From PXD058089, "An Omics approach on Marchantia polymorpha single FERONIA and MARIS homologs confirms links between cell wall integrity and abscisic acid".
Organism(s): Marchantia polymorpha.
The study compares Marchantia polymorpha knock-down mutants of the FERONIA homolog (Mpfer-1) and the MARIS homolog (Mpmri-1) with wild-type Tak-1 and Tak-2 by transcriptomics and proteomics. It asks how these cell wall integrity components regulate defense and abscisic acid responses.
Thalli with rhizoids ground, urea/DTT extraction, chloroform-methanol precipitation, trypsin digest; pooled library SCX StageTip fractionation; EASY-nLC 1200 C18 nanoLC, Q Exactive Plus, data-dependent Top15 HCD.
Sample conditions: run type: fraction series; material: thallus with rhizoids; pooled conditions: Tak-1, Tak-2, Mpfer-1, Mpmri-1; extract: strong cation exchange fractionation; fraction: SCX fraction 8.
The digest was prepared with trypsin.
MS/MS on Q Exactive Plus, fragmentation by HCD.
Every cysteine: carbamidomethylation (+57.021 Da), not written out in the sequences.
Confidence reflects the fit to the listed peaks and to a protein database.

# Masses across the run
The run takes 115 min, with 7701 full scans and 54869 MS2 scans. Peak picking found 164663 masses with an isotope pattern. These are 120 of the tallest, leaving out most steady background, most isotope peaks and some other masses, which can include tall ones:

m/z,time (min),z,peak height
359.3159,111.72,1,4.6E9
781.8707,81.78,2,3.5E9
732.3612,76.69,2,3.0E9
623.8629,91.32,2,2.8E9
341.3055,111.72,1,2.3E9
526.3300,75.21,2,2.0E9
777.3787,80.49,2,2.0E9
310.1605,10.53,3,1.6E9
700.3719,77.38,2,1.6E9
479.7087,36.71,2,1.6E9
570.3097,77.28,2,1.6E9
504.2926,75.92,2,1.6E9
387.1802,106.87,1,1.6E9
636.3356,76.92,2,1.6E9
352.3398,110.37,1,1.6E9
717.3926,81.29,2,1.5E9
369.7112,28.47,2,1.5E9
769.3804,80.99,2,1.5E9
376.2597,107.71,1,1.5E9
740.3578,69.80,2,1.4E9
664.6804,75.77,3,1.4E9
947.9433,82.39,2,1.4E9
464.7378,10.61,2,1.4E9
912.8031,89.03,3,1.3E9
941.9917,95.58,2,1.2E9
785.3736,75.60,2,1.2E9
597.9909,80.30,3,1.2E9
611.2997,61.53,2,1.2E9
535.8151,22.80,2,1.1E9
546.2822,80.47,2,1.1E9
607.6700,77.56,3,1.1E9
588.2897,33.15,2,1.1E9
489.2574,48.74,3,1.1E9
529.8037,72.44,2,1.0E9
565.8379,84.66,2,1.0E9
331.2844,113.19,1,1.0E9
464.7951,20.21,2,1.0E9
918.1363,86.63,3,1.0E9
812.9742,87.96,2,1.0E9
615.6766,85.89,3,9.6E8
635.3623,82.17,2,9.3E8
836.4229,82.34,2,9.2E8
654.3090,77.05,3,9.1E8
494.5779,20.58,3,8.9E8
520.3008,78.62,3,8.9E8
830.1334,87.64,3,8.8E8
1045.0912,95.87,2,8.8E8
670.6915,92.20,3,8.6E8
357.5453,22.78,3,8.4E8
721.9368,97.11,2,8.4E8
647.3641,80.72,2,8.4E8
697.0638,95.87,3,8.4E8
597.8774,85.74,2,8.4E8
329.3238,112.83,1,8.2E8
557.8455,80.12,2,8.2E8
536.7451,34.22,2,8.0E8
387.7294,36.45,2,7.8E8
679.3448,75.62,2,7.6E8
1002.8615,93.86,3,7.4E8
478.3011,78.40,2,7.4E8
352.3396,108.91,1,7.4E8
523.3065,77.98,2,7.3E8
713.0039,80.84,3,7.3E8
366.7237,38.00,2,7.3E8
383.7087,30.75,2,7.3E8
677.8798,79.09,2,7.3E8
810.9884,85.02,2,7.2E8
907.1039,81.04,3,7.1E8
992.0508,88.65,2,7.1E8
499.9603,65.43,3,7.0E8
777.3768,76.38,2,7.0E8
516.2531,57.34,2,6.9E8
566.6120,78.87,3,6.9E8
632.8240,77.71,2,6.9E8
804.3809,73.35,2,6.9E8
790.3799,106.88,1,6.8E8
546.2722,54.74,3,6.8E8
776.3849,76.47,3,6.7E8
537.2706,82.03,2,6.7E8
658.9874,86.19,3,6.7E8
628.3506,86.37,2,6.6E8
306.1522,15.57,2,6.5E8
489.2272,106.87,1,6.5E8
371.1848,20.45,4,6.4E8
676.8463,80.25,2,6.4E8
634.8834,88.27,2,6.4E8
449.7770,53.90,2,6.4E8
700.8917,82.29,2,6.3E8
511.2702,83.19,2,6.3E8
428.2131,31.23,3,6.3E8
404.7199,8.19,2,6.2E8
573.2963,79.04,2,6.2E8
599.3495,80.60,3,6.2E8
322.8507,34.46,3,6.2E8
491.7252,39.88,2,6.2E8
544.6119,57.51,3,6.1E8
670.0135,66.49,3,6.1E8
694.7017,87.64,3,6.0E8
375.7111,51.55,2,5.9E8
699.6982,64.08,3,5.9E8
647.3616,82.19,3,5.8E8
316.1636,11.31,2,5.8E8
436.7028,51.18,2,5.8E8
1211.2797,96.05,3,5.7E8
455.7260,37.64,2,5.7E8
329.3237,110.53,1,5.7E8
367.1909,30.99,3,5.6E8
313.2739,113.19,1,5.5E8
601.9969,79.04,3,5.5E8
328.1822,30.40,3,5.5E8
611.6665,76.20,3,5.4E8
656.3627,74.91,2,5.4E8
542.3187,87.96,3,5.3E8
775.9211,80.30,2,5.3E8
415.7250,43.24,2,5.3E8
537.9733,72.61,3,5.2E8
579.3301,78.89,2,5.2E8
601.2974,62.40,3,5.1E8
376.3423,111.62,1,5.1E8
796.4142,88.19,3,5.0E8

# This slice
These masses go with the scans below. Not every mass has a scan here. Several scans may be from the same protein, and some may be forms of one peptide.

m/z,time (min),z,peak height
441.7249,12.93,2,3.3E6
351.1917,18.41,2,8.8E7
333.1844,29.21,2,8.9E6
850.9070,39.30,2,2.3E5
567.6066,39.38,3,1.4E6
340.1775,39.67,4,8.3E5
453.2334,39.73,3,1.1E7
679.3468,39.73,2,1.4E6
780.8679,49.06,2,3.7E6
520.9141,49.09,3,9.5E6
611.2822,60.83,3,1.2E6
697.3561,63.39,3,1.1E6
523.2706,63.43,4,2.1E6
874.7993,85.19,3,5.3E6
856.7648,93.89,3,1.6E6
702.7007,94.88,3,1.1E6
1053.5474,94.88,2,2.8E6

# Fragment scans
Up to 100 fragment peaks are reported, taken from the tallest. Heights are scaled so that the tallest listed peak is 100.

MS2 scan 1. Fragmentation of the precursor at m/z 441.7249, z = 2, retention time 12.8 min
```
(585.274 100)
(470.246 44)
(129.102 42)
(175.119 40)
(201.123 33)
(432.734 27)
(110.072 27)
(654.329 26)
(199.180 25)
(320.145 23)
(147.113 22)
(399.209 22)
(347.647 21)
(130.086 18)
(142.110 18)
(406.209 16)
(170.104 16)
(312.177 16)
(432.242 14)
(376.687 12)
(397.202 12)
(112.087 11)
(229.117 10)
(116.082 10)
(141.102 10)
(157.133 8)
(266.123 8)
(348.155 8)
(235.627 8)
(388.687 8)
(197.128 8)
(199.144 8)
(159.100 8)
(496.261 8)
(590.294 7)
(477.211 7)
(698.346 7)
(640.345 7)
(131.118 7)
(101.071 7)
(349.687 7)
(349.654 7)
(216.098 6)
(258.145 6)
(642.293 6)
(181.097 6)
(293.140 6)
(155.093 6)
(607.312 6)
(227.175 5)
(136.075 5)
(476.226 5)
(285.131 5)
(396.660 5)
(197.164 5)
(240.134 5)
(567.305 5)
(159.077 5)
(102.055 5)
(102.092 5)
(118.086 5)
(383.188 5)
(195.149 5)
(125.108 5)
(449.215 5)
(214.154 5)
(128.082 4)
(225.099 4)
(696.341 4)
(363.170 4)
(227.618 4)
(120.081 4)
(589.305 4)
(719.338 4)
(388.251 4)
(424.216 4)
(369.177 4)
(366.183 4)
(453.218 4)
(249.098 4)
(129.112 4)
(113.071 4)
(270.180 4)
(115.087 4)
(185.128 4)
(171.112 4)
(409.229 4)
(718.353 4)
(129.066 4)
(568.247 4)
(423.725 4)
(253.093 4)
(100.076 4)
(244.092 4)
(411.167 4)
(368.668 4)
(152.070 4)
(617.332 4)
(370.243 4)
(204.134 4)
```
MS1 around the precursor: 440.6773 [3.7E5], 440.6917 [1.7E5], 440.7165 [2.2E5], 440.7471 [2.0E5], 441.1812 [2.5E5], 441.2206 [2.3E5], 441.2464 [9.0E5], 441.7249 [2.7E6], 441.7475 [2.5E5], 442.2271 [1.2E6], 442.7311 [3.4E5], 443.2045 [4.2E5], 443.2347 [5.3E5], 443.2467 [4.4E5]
Proposed peptide: DLSASPHR (confidence 0.98)
Source protein: Dynamin-type G domain-containing protein (AXG93_1633s1050, A0A176VUA7)
Peak annotations: H immonium at 110.072; R-17 immonium at 112.087; R immonium at 129.112; y1 at 175.119; a2 at 201.123; b2 at 229.117; y2 at 312.177; b4-18 at 369.177; y3 at 409.229; y4 at 496.261; y6 at 654.329

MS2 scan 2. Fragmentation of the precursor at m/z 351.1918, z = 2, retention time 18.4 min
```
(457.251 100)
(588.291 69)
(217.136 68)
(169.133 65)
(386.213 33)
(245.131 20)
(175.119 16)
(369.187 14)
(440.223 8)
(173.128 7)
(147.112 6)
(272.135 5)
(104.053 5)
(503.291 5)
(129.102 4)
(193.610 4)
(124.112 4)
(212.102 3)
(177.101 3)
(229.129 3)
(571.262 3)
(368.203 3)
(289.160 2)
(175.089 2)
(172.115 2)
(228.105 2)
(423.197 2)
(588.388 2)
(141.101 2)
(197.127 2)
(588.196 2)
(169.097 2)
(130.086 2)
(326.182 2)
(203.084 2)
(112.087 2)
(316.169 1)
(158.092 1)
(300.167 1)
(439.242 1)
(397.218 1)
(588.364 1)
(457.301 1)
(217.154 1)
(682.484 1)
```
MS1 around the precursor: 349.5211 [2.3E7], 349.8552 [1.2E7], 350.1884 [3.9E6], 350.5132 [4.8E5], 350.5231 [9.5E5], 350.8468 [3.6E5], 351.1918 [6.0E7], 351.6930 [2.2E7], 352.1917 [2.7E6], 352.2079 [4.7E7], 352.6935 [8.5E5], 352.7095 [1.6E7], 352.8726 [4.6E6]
Proposed peptide: no reliable match

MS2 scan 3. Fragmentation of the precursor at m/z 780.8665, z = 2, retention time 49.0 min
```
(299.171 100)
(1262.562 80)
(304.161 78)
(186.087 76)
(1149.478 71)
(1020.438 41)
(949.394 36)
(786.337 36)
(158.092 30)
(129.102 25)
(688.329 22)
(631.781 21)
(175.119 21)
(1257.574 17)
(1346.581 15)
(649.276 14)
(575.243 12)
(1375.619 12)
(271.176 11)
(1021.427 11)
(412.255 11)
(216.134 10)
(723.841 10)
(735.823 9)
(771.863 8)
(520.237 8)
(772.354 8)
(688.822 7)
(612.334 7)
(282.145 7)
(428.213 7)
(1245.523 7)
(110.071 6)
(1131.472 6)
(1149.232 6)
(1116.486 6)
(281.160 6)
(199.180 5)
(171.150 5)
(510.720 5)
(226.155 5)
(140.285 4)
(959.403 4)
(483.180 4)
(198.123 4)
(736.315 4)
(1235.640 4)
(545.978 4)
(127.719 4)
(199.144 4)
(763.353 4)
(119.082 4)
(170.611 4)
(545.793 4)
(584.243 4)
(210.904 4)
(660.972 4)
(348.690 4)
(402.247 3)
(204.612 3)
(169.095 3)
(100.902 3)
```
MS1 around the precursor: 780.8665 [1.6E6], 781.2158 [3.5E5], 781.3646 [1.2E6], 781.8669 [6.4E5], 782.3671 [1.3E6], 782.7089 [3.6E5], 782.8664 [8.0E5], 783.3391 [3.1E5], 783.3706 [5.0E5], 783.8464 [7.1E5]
Proposed peptide: NAIIEAYHETDER (confidence 0.99)
Source protein: PPM-type phosphatase domain-containing protein (AXG93_3205s1010, A0A176WPC1)
Peak annotations: H immonium at 110.071; a2 at 158.092; y1 at 175.119; b2 at 186.087; a3 at 271.176; b3-18 at 281.160; b3-17 at 282.145; b3 at 299.171; y2 at 304.161; b4 at 412.255; int. HETD at 483.180; y8^2 at 510.720; y4 at 520.237; y9^2 at 575.243; b6 at 612.334; y10^2 at 631.781; y5 at 649.276; y11^2 at 688.329; y12^2 at 723.841; precursor-18^2 at 771.863; precursor-17^2 at 772.354; y6 at 786.337; y7 at 949.394; y8 at 1020.438; y9-18 at 1131.472; y9 at 1149.478; b11 at 1257.574; y10 at 1262.562

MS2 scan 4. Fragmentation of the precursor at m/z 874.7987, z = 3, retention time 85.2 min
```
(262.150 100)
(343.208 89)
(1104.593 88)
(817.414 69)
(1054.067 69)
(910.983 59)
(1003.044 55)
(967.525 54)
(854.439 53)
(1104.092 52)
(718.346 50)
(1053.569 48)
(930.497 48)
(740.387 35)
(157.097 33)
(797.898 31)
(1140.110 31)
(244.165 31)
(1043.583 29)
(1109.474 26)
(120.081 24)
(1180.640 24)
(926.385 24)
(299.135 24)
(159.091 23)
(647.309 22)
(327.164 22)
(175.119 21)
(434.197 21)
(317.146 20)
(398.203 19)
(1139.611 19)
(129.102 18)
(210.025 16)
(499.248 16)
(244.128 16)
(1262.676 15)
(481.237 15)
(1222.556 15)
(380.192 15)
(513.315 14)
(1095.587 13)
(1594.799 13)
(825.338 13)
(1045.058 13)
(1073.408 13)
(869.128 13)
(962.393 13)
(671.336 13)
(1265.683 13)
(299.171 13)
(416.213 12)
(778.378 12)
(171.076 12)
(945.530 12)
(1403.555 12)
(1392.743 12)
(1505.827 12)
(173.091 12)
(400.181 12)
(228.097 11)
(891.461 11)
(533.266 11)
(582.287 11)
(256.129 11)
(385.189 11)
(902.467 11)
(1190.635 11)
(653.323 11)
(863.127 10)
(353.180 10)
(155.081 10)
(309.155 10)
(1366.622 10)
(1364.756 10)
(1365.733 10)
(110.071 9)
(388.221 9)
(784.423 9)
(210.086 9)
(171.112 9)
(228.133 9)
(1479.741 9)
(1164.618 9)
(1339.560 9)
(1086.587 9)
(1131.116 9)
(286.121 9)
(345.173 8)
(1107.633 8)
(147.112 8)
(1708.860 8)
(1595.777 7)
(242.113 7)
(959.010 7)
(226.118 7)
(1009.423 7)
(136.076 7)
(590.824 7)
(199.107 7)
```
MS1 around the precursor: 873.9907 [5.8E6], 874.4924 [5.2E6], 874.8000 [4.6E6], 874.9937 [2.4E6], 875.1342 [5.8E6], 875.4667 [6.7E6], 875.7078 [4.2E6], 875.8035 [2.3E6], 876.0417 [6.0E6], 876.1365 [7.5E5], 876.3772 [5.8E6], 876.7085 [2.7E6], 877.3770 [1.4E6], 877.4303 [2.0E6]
Proposed peptide: VGSTATTALLLDNGQHLIVANVGDSR (confidence 0.99)
Source protein: PPM-type phosphatase domain-containing protein (AXG93_3205s1010, A0A176WPC1)
Peak annotations: H immonium at 110.071; a2 at 129.102; int. TA-18 at 155.081; b2 at 157.097; int. VA at 171.112; int. TA at 173.091; y1 at 175.119; b3-18 at 226.118; b3 at 244.128; y2 at 262.150; int. GSTA at 317.146; b4-18 at 327.164; b4 at 345.173; a5 at 388.221; b5-18 at 398.203; int. LDNG at 400.181; b5 at 416.213; y4 at 434.197; b6-18 at 499.248; y5 at 533.266; y11^2 at 590.824; y6 at 647.309; b8-18 at 671.336; y7 at 718.346; y14^2 at 740.387; b9-18 at 784.423; y15^2 at 797.898; y8 at 817.414; y16^2 at 854.439; precursor-17^3 at 869.128; y17-17^2 at 902.467; y17^2 at 910.983; y9 at 930.497; y18-17^2 at 959.010; y18^2 at 967.525; y19^2 at 1003.044; y10 at 1043.583; y20-17^2 at 1045.058; y20^2 at 1053.569; y20^2+i at 1054.067; b22-17^2 at 1086.587; y21^2 at 1104.092; y21^2+i at 1104.593; y22^2 at 1139.611; y22^2+i at 1140.110; y11 at 1180.640; y15 at 1594.799

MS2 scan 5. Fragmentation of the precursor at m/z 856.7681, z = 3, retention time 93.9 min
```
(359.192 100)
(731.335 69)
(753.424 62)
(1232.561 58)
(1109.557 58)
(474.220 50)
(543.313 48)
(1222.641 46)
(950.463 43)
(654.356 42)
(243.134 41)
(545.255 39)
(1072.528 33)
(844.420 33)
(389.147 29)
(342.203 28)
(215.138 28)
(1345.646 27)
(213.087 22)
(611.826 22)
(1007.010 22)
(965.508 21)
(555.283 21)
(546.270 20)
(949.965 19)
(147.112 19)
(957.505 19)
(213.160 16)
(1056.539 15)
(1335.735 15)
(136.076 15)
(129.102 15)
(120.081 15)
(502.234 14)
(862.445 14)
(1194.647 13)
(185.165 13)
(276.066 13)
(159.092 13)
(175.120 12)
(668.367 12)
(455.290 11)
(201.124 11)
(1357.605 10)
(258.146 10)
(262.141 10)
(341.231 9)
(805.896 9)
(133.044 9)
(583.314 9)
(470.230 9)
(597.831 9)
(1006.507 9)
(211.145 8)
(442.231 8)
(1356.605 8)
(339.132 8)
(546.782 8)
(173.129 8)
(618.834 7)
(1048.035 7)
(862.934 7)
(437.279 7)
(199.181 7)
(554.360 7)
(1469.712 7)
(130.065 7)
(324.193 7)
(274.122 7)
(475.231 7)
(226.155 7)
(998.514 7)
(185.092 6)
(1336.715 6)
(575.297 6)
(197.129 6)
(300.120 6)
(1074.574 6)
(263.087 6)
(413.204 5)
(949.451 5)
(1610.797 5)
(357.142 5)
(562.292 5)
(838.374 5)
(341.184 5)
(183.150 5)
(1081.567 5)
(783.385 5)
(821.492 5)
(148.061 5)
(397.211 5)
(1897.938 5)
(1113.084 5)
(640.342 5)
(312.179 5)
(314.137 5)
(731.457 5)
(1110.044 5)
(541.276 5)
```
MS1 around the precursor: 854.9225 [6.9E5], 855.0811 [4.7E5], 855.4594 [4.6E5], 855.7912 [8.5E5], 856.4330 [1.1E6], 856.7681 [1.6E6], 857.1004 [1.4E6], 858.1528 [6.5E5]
Proposed peptide: IARPTDVPDSGLLCDLLWADPDK picked at isotope +1 (confidence 0.99)
Source protein: Serine/threonine-protein phosphatase (Mp_5g07560, A0AAF6BFY4)
Peak annotations: y1-18 at 129.102; C(cam) immonium at 133.044; y1 at 147.112; W immonium at 159.092; int. PD-28 at 185.092; int. VP at 197.129; int. PD at 213.087; int. SGL at 258.146; y2 at 262.141; int. LC at 274.122; int. CD at 276.066; int. PDS at 300.120; int. PTD at 314.137; y3-18 at 341.184; b3 at 341.231; int. DLL at 342.203; int. PDSG at 357.142; y3 at 359.192; int. LCD at 389.147; int. PTDV at 413.204; y4 at 474.220; int. LLCD at 502.234; y5 at 545.255; b11^2 at 555.283; b12^2 at 611.826; b6 at 654.356; b13^2 at 668.367; y6 at 731.335; b7 at 753.424; b15^2 at 805.896; y7 at 844.420; b16^2 at 862.445; y8 at 957.505; b9 at 965.508; y9 at 1072.528; a11 at 1081.567; b11 at 1109.557; a12 at 1194.647; b12 at 1222.641; y10 at 1232.561; b13 at 1335.735; y11 at 1345.646; b15 at 1610.797

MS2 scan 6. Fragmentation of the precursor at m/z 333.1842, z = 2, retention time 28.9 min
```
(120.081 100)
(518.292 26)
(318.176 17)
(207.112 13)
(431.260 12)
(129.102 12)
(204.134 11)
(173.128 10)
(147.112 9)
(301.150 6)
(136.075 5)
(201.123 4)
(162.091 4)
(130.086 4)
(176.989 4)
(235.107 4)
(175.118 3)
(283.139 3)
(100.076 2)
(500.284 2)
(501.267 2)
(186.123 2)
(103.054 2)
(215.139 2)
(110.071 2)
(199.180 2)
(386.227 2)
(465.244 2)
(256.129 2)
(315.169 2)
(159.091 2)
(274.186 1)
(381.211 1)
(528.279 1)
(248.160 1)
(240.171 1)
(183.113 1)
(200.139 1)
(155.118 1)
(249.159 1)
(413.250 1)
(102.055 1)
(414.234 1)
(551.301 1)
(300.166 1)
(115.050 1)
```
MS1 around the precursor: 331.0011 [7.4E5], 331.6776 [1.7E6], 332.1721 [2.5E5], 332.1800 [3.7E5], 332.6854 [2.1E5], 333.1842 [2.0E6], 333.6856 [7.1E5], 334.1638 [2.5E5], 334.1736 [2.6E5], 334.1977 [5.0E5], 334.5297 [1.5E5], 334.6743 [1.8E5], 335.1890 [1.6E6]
Proposed peptide: no peptide assigned

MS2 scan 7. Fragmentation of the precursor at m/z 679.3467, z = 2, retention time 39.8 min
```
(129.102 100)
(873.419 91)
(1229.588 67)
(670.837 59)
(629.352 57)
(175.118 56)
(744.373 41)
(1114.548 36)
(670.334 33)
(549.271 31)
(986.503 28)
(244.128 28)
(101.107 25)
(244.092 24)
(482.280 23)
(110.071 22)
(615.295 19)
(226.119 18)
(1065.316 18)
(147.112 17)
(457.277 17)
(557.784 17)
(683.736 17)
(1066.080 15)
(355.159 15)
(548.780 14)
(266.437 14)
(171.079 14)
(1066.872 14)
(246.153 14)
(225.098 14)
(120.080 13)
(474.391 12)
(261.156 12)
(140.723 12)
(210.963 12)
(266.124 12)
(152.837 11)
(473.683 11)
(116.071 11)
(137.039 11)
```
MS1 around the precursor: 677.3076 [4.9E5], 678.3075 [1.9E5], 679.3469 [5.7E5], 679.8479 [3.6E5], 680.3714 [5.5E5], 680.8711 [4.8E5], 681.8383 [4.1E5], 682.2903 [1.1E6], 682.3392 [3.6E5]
Proposed peptide: KDQIEDFHVAR (confidence 0.99)
Source protein: PPM-type phosphatase domain-containing protein (AXG93_3205s1010, A0A176WPC1)
Peak annotations: a1 at 101.107; H immonium at 110.071; F immonium at 120.080; y1 at 175.118; b2-18 at 226.119; int. DQ at 244.092; b2 at 244.128; y2 at 246.153; b3-17 at 355.159; y4 at 482.280; y9-18^2 at 548.780; y9-17^2 at 549.271; y9^2 at 557.784; y10^2 at 615.295; y5 at 629.352; precursor-18^2 at 670.334; precursor-17^2 at 670.837; y6 at 744.373; y7 at 873.419; y8 at 986.503; y9 at 1114.548; y10 at 1229.588

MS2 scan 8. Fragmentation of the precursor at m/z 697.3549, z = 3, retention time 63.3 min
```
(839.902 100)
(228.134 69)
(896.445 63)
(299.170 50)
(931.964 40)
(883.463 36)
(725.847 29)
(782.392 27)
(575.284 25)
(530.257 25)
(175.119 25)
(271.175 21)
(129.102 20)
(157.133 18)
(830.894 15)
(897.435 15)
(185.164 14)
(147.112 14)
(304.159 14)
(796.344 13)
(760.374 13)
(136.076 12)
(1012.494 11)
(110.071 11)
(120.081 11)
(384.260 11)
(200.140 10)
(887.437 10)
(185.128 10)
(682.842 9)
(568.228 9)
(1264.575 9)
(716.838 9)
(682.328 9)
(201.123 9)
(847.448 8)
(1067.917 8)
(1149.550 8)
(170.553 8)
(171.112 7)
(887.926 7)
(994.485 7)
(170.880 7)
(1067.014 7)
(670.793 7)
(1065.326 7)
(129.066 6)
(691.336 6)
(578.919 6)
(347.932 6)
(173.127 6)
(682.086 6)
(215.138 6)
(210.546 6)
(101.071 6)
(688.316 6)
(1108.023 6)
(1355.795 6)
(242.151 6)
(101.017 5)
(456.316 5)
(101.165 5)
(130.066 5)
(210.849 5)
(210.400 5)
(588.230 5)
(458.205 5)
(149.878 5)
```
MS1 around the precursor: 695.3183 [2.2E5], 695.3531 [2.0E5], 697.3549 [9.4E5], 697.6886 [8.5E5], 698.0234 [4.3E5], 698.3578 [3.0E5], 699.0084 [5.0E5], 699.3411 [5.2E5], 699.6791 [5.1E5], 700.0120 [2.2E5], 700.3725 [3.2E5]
Proposed peptide: GGLAIDLSVDHEPQKPEER (confidence 0.99)
Source protein: PPM-type phosphatase domain-containing protein (AXG93_3205s1010, A0A176WPC1)
Peak annotations: Q immonium at 101.071; H immonium at 110.071; int. LA-28 at 157.133; int. GL at 171.112; int. LS-28 at 173.127; y1 at 175.119; int. LA at 185.128; a3 at 200.140; int. LS at 201.123; b3 at 228.134; int. GLA at 242.151; a4 at 271.175; b4 at 299.170; y2 at 304.159; y4 at 530.257; y9^2 at 575.284; y11^2 at 682.328; y12-18^2 at 716.838; y12^2 at 725.847; y13^2 at 782.392; y14-18^2 at 830.894; y14^2 at 839.902; y7 at 883.463; y15-18^2 at 887.437; y15-17^2 at 887.926; y15^2 at 896.445; y16^2 at 931.964; y8-18 at 994.485; y8 at 1012.494; y9 at 1149.550; y10 at 1264.575

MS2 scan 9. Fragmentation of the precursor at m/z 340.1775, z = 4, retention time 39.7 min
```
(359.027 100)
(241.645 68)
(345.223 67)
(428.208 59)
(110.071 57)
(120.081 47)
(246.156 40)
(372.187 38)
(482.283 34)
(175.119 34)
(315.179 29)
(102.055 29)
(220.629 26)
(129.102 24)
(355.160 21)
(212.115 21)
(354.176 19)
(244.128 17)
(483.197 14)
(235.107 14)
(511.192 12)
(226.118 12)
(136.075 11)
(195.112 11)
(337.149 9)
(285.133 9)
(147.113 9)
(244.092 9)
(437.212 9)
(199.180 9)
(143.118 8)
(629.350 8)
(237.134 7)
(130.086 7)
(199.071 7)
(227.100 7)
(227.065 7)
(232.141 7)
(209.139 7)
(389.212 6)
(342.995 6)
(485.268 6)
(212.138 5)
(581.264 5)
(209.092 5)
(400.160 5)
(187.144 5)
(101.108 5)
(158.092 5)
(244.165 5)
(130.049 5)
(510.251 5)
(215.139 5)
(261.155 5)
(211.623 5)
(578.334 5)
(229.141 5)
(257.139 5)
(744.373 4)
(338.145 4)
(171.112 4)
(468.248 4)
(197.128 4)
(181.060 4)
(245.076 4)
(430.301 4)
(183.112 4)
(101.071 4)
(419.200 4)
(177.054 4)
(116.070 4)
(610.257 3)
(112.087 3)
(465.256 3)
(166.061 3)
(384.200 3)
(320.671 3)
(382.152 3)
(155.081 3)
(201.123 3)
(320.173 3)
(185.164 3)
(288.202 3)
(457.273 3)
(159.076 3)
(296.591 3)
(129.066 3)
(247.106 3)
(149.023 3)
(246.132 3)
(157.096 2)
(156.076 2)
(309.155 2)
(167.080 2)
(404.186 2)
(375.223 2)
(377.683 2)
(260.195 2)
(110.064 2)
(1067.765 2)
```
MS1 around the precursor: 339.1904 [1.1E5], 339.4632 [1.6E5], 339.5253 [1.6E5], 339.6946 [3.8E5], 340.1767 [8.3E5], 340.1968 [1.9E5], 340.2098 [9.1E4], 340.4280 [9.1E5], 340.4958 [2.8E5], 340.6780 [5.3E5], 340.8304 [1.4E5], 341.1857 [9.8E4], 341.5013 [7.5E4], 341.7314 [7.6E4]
Same neutral mass as scan 7, in a different charge state and at about the same time. Shared peaks include scan 7's b2, y1, y2, y4, y5 and y6.
Proposed peptide: KDQIEDFHVAR (confidence 0.99)
Source protein: PPM-type phosphatase domain-containing protein (AXG93_3205s1010, A0A176WPC1)
Peak annotations: Q immonium at 101.071; a1 at 101.108; E immonium at 102.055; H immonium at 110.071; R-17 immonium at 112.087; F immonium at 120.081; int. VA-28 at 143.118; y1-17 at 158.092; int. VA at 171.112; y1 at 175.119; int. HV-28 at 209.139; b2-18 at 226.118; int. ED-18 at 227.065; b2-17 at 227.100; int. HV at 237.134; y4^2 at 241.645; int. DQ at 244.092; b2 at 244.128; int. ED at 245.076; y2 at 246.156; int. FH-28 at 257.139; int. FH at 285.133; y5^2 at 315.179; y3 at 345.223; b3-18 at 354.176; b3-17 at 355.160; b3 at 372.187; int. FHV at 384.200; int. DFH at 400.160; y7-18^2 at 428.208; y7^2 at 437.212; a4 at 457.273; y4-17 at 465.256; b4-17 at 468.248; y4 at 482.283; b4 at 485.268; y5 at 629.350; y6 at 744.373

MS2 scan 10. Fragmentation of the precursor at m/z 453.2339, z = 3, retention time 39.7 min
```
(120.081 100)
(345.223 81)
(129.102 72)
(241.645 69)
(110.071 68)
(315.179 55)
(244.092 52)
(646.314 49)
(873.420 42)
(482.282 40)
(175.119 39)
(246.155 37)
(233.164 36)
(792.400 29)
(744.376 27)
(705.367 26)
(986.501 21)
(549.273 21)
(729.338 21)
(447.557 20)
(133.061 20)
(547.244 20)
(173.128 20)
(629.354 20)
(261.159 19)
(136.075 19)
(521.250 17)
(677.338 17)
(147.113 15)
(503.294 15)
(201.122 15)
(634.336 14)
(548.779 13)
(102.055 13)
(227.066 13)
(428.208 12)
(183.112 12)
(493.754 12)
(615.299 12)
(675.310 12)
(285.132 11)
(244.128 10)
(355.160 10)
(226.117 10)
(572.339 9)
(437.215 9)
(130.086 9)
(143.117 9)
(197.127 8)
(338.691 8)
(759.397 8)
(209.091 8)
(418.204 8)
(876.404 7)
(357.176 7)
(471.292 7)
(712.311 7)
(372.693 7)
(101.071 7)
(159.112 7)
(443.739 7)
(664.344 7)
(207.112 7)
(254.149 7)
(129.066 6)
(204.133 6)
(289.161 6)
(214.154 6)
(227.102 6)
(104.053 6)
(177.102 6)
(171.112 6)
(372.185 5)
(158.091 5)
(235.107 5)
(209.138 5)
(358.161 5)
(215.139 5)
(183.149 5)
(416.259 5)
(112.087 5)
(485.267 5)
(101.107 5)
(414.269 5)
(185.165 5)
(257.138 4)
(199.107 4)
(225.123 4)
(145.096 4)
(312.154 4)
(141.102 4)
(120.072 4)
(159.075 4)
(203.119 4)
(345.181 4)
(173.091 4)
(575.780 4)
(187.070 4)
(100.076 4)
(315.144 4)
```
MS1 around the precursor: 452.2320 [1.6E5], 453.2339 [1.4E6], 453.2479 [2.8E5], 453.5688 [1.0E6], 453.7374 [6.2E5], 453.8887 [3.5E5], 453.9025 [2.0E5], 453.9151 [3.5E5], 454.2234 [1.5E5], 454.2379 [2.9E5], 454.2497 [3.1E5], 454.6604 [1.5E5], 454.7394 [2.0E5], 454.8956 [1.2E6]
The same neutral mass as scan 7, at another charge and at about the same time. Shared peaks include that scan's y1, y2, y4, y5, y6, y7, y8 and y10^2.
Proposed peptide: KDQIEDFHVAR (confidence 0.99)
Source protein: PPM-type phosphatase domain-containing protein (AXG93_3205s1010, A0A176WPC1)
Peak annotations: Q immonium at 101.071; a1 at 101.107; E immonium at 102.055; H immonium at 110.071; R-17 immonium at 112.087; F immonium at 120.081; int. VA-28 at 143.117; y1-17 at 158.091; int. VA at 171.112; y1 at 175.119; b2-18 at 226.117; b2-17 at 227.102; y4^2 at 241.645; int. DQ at 244.092; b2 at 244.128; y2 at 246.155; int. FH-28 at 257.138; int. FH at 285.132; y5^2 at 315.179; y3 at 345.223; b3-17 at 355.160; int. DQI at 357.176; int. IED at 358.161; b3 at 372.185; y6^2 at 372.693; y7-18^2 at 428.208; y7^2 at 437.215; precursor-17^3 at 447.557; y4 at 482.282; b4 at 485.267; y8^2 at 493.754; y9-18^2 at 548.779; y9-17^2 at 549.273; y10^2 at 615.299; y5 at 629.354; b6-17 at 712.311; b6 at 729.338; y6 at 744.376; y7 at 873.420; b7 at 876.404; y8 at 986.501

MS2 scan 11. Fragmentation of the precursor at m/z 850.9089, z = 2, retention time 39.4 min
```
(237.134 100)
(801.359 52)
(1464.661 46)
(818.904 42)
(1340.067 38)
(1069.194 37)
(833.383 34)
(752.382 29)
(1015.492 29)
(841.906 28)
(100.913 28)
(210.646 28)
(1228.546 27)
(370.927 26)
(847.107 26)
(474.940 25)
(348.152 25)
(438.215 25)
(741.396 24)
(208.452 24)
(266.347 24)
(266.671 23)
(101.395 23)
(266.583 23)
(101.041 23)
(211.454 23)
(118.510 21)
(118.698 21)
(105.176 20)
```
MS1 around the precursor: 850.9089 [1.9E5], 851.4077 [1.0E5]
Proposed peptide: VHGGSFTGPDGVQM[+15.9949]APK (confidence 0.40) or another sequence or form (confidence 0.60)
Source protein: Dynamin-type G domain-containing protein (AXG93_1633s1050, A0A176VUA7), if the peptide is right
Peak annotations: b2 at 237.134; b5 at 438.215; y16^2 at 801.359; precursor-64^2 at 818.904; precursor-18^2 at 841.906; y10 at 1015.492; y15 at 1464.661

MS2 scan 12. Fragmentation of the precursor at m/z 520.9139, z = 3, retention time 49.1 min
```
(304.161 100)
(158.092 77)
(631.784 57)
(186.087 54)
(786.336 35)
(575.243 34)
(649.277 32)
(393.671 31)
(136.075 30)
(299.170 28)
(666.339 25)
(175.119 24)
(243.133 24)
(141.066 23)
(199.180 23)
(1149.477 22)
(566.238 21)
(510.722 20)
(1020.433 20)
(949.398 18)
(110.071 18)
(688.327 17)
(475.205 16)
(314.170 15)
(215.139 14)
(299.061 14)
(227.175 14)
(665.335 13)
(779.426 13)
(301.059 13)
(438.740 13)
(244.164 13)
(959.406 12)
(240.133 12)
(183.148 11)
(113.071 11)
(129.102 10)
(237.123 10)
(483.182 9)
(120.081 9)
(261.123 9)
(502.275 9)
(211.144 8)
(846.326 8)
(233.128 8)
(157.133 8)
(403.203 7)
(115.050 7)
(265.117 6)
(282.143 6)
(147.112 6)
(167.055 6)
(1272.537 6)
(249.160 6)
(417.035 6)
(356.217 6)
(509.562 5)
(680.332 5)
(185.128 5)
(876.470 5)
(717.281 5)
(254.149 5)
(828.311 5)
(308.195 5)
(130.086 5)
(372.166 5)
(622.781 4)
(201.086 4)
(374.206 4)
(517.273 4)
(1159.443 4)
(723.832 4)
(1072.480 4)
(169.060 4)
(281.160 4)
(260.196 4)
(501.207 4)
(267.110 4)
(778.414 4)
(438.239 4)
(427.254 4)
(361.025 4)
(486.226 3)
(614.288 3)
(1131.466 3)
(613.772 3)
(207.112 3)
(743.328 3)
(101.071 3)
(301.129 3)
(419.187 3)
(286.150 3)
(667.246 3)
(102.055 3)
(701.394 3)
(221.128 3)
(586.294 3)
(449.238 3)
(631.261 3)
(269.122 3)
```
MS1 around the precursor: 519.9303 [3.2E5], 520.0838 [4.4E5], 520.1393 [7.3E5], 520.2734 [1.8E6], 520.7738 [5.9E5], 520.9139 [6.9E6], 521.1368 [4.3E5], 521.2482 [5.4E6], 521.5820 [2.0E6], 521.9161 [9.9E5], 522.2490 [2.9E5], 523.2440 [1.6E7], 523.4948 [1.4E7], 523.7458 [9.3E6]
The same neutral mass as scan 3, in a different charge state and at about the same time. Recurring here: scan 3's y6, y7, y8, y8^2, y9, y9^2, y10^2 and y11^2.
Proposed peptide: NAIIEAYHETDER (confidence 0.99)
Source protein: PPM-type phosphatase domain-containing protein (AXG93_3205s1010, A0A176WPC1)
Peak annotations: E immonium at 102.055; H immonium at 110.071; Y immonium at 136.075; int. AI-28 at 157.133; a2 at 158.092; b2-17 at 169.060; y1 at 175.119; int. AI at 185.128; b2 at 186.087; int. II-28 at 199.180; int. EA at 201.086; int. IE-28 at 215.139; int. II at 227.175; int. IE at 243.133; int. HE at 267.110; b3-18 at 281.160; b3-17 at 282.143; y2-18 at 286.150; b3 at 299.170; int. YH at 301.129; y2 at 304.161; int. IEA at 314.170; int. IIE at 356.217; int. AYH at 372.166; y6^2 at 393.671; y3 at 419.187; int. AIIE at 427.254; y7^2 at 475.205; int. HETD at 483.182; int. EAYH at 501.207; y8^2 at 510.722; y9-18^2 at 566.238; y9^2 at 575.243; y10-18^2 at 622.781; y5-18 at 631.261; y10^2 at 631.784; y5 at 649.277; y11^2 at 688.327; y6 at 786.336; y7 at 949.398; y8 at 1020.433; y9-18 at 1131.466; y9 at 1149.477
Apparently also in the isolation window: YPIYVGGNR, charge 2, m/z 519.77; its peaks: b2 at 261.123; b3 at 374.206; y4 at 403.203; y5 at 502.275; y6 at 665.335; y7 at 778.414

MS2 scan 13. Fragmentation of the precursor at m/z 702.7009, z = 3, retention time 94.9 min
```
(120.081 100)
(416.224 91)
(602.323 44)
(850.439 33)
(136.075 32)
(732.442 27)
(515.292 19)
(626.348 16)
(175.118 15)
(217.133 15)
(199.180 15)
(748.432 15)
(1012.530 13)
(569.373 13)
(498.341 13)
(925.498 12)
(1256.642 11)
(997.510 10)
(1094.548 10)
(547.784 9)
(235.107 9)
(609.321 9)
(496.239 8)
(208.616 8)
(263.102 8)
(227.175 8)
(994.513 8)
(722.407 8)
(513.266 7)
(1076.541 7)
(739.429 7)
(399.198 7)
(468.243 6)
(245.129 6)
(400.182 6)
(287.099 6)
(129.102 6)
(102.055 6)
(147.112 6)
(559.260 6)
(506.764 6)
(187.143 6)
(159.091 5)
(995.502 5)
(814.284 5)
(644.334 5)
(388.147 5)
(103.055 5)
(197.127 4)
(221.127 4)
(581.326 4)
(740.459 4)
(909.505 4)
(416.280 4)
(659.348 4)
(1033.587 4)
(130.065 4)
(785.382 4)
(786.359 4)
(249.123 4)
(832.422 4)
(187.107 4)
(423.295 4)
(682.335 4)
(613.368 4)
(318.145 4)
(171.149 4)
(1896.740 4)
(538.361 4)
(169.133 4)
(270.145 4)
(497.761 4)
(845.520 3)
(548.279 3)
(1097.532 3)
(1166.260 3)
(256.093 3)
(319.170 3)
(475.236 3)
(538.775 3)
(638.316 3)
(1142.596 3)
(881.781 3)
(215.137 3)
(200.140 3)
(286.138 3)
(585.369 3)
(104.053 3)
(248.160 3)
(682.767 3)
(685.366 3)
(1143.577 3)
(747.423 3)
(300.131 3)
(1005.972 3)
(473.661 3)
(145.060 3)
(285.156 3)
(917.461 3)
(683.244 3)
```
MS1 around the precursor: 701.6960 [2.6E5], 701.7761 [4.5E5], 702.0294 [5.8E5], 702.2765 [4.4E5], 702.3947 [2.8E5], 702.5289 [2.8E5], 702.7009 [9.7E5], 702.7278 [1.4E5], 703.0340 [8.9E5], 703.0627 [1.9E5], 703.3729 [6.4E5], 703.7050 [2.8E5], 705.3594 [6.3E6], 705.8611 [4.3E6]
Proposed peptide: LLDGNILGDTPFFTSVPSGR (confidence 0.99)
Source protein: Dynamin-type G domain-containing protein (AXG93_1633s1050, A0A176VUA7)
Peak annotations: F immonium at 120.081; int. SG at 145.060; int. VP-28 at 169.133; y1 at 175.118; int. SV at 187.107; int. VP at 197.127; a2 at 199.180; y4^2 at 208.616; int. PF-28 at 217.133; int. FT-28 at 221.127; b2 at 227.175; int. PF at 245.129; int. FT at 249.123; int. GNI at 285.156; int. LDG at 286.138; int. DGN at 287.099; y3 at 319.170; y4-17 at 399.198; int. LDGN at 400.182; y4 at 416.224; b5-17 at 496.239; b5 at 513.266; y5 at 515.292; y10-18^2 at 538.775; y10^2 at 547.784; y6 at 602.323; b6-17 at 609.321; b6 at 626.348; y7-18 at 685.366; b7-17 at 722.407; b7 at 739.429; y8-18 at 832.422; y8 at 850.439; b10-18 at 994.513; b10-17 at 995.502; y9 at 997.510; b10 at 1012.530; y10-18 at 1076.541; b12 at 1256.642

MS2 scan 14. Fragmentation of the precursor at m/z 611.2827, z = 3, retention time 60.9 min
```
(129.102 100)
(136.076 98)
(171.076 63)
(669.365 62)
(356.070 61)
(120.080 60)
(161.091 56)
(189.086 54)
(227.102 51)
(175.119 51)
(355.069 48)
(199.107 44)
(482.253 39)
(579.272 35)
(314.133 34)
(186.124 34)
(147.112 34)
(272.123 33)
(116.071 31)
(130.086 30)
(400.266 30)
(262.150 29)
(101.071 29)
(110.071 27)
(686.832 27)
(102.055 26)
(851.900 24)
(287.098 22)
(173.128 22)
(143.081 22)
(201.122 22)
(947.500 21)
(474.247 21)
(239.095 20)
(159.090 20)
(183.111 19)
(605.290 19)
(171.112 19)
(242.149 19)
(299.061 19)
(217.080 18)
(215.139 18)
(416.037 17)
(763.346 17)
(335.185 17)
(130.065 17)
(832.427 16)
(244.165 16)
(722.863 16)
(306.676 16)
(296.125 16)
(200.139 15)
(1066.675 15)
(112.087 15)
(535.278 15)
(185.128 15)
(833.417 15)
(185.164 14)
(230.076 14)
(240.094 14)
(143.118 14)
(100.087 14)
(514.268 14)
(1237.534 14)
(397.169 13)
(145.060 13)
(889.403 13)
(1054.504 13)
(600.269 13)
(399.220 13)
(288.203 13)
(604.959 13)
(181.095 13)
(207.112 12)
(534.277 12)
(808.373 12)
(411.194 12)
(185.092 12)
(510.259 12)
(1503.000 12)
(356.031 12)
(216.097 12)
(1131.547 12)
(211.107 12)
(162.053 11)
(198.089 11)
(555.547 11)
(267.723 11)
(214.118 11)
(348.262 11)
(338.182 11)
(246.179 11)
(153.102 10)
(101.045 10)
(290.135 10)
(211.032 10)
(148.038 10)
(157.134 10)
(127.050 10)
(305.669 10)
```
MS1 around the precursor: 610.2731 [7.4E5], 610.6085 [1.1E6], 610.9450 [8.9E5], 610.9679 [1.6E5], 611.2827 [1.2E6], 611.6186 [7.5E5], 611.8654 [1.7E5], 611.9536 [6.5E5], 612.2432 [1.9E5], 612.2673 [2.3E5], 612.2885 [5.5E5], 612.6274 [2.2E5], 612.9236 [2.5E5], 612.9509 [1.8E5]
Proposed peptide: not identified

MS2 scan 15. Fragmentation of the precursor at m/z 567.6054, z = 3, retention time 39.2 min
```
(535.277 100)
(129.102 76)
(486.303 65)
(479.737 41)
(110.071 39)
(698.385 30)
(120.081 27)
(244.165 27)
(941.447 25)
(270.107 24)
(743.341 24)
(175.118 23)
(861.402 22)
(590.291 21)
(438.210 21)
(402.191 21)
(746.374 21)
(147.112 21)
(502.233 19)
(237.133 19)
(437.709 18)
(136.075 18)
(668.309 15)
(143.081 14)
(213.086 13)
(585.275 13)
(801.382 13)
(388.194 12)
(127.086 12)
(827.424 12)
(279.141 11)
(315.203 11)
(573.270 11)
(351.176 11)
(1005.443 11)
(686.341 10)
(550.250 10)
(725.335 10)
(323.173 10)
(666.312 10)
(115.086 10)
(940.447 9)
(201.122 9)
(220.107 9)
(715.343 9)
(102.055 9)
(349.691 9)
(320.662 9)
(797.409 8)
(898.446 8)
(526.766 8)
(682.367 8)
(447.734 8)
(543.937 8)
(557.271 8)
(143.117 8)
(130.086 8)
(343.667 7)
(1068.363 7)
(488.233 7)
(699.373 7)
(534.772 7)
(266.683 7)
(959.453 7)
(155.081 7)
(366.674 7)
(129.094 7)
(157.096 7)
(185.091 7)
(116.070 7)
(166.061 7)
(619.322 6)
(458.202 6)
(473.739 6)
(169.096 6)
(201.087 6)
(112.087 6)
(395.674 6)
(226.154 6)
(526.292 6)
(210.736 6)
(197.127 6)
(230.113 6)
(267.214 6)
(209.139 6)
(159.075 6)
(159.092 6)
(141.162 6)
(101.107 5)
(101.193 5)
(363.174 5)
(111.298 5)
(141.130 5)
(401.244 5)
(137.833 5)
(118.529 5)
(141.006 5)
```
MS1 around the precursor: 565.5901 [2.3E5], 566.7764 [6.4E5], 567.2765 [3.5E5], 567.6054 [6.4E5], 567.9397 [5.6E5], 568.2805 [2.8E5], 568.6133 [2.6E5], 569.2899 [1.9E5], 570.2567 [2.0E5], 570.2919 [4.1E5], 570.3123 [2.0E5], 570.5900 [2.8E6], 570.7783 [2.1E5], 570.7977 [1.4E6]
Proposed peptide: VHGGSFTGPDGVQM[+15.9949]APK (confidence 0.99)
Source protein: Dynamin-type G domain-containing protein (AXG93_1633s1050, A0A176VUA7)
Peak annotations: K immonium at 101.107; H immonium at 110.071; F immonium at 120.081; y1-18 at 129.102; y1-17 at 130.086; y1 at 147.112; a2 at 209.139; y2-18 at 226.154; b2 at 237.133; y2 at 244.165; int. GPD at 270.107; y3 at 315.203; b7^2 at 343.667; b4 at 351.176; b8-18^2 at 363.174; b5 at 438.210; y9-64^2 at 447.734; y9^2 at 479.737; y5-64 at 526.292; y11-17^2 at 550.250; y5-17 at 573.270; b6 at 585.275; y5 at 590.291; b7-18 at 668.309; b8-18 at 725.335; b8 at 743.341; y7 at 746.374; y8-64 at 797.409; y16^2 at 801.382; y8 at 861.402; y9-18 at 940.447; y9-17 at 941.447

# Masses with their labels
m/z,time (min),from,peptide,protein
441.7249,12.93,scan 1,DLSASPHR,Dynamin-type G domain-containing protein (A0A176VUA7)
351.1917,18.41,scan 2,unknown,-
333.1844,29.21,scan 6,unknown,-
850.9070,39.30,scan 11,VHGGSFTGPDGVQM[+15.9949]APK (only a guess),"Dynamin-type G domain-containing protein (A0A176VUA7), if the peptide is right"
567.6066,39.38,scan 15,VHGGSFTGPDGVQM[+15.9949]APK,Dynamin-type G domain-containing protein (A0A176VUA7)
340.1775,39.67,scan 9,KDQIEDFHVAR,PPM-type phosphatase domain-containing protein (A0A176WPC1)
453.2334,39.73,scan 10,KDQIEDFHVAR,PPM-type phosphatase domain-containing protein (A0A176WPC1)
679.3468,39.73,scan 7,KDQIEDFHVAR,PPM-type phosphatase domain-containing protein (A0A176WPC1)
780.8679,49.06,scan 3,NAIIEAYHETDER,PPM-type phosphatase domain-containing protein (A0A176WPC1)
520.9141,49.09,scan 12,NAIIEAYHETDER,PPM-type phosphatase domain-containing protein (A0A176WPC1)
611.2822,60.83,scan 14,unknown,-
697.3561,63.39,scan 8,GGLAIDLSVDHEPQKPEER,PPM-type phosphatase domain-containing protein (A0A176WPC1)
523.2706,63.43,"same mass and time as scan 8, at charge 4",GGLAIDLSVDHEPQKPEER,PPM-type phosphatase domain-containing protein (A0A176WPC1)
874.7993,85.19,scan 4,VGSTATTALLLDNGQHLIVANVGDSR,PPM-type phosphatase domain-containing protein (A0A176WPC1)
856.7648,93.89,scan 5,IARPTDVPDSGLLCDLLWADPDK picked at isotope +1,Serine/threonine-protein phosphatase (A0AAF6BFY4)
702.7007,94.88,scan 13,LLDGNILGDTPFFTSVPSGR,Dynamin-type G domain-containing protein (A0A176VUA7)
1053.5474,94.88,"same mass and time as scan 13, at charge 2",LLDGNILGDTPFFTSVPSGR,Dynamin-type G domain-containing protein (A0A176VUA7)

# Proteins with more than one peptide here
- Scans 1, 13 and 15: 3 peptides of Dynamin-type G domain-containing protein (AXG93_1633s1050, A0A176VUA7). These scans cover residues 172-179, 415-434 and 573-589 of its 949 residues. Scan 11 may belong here too.
- Scans 3, 4, 7, 8, 9, 10 and 12: 4 peptides of PPM-type phosphatase domain-containing protein (AXG93_3205s1010, A0A176WPC1). These scans cover residues 37-47, 94-106, 119-144 and 150-168 of its 319 residues.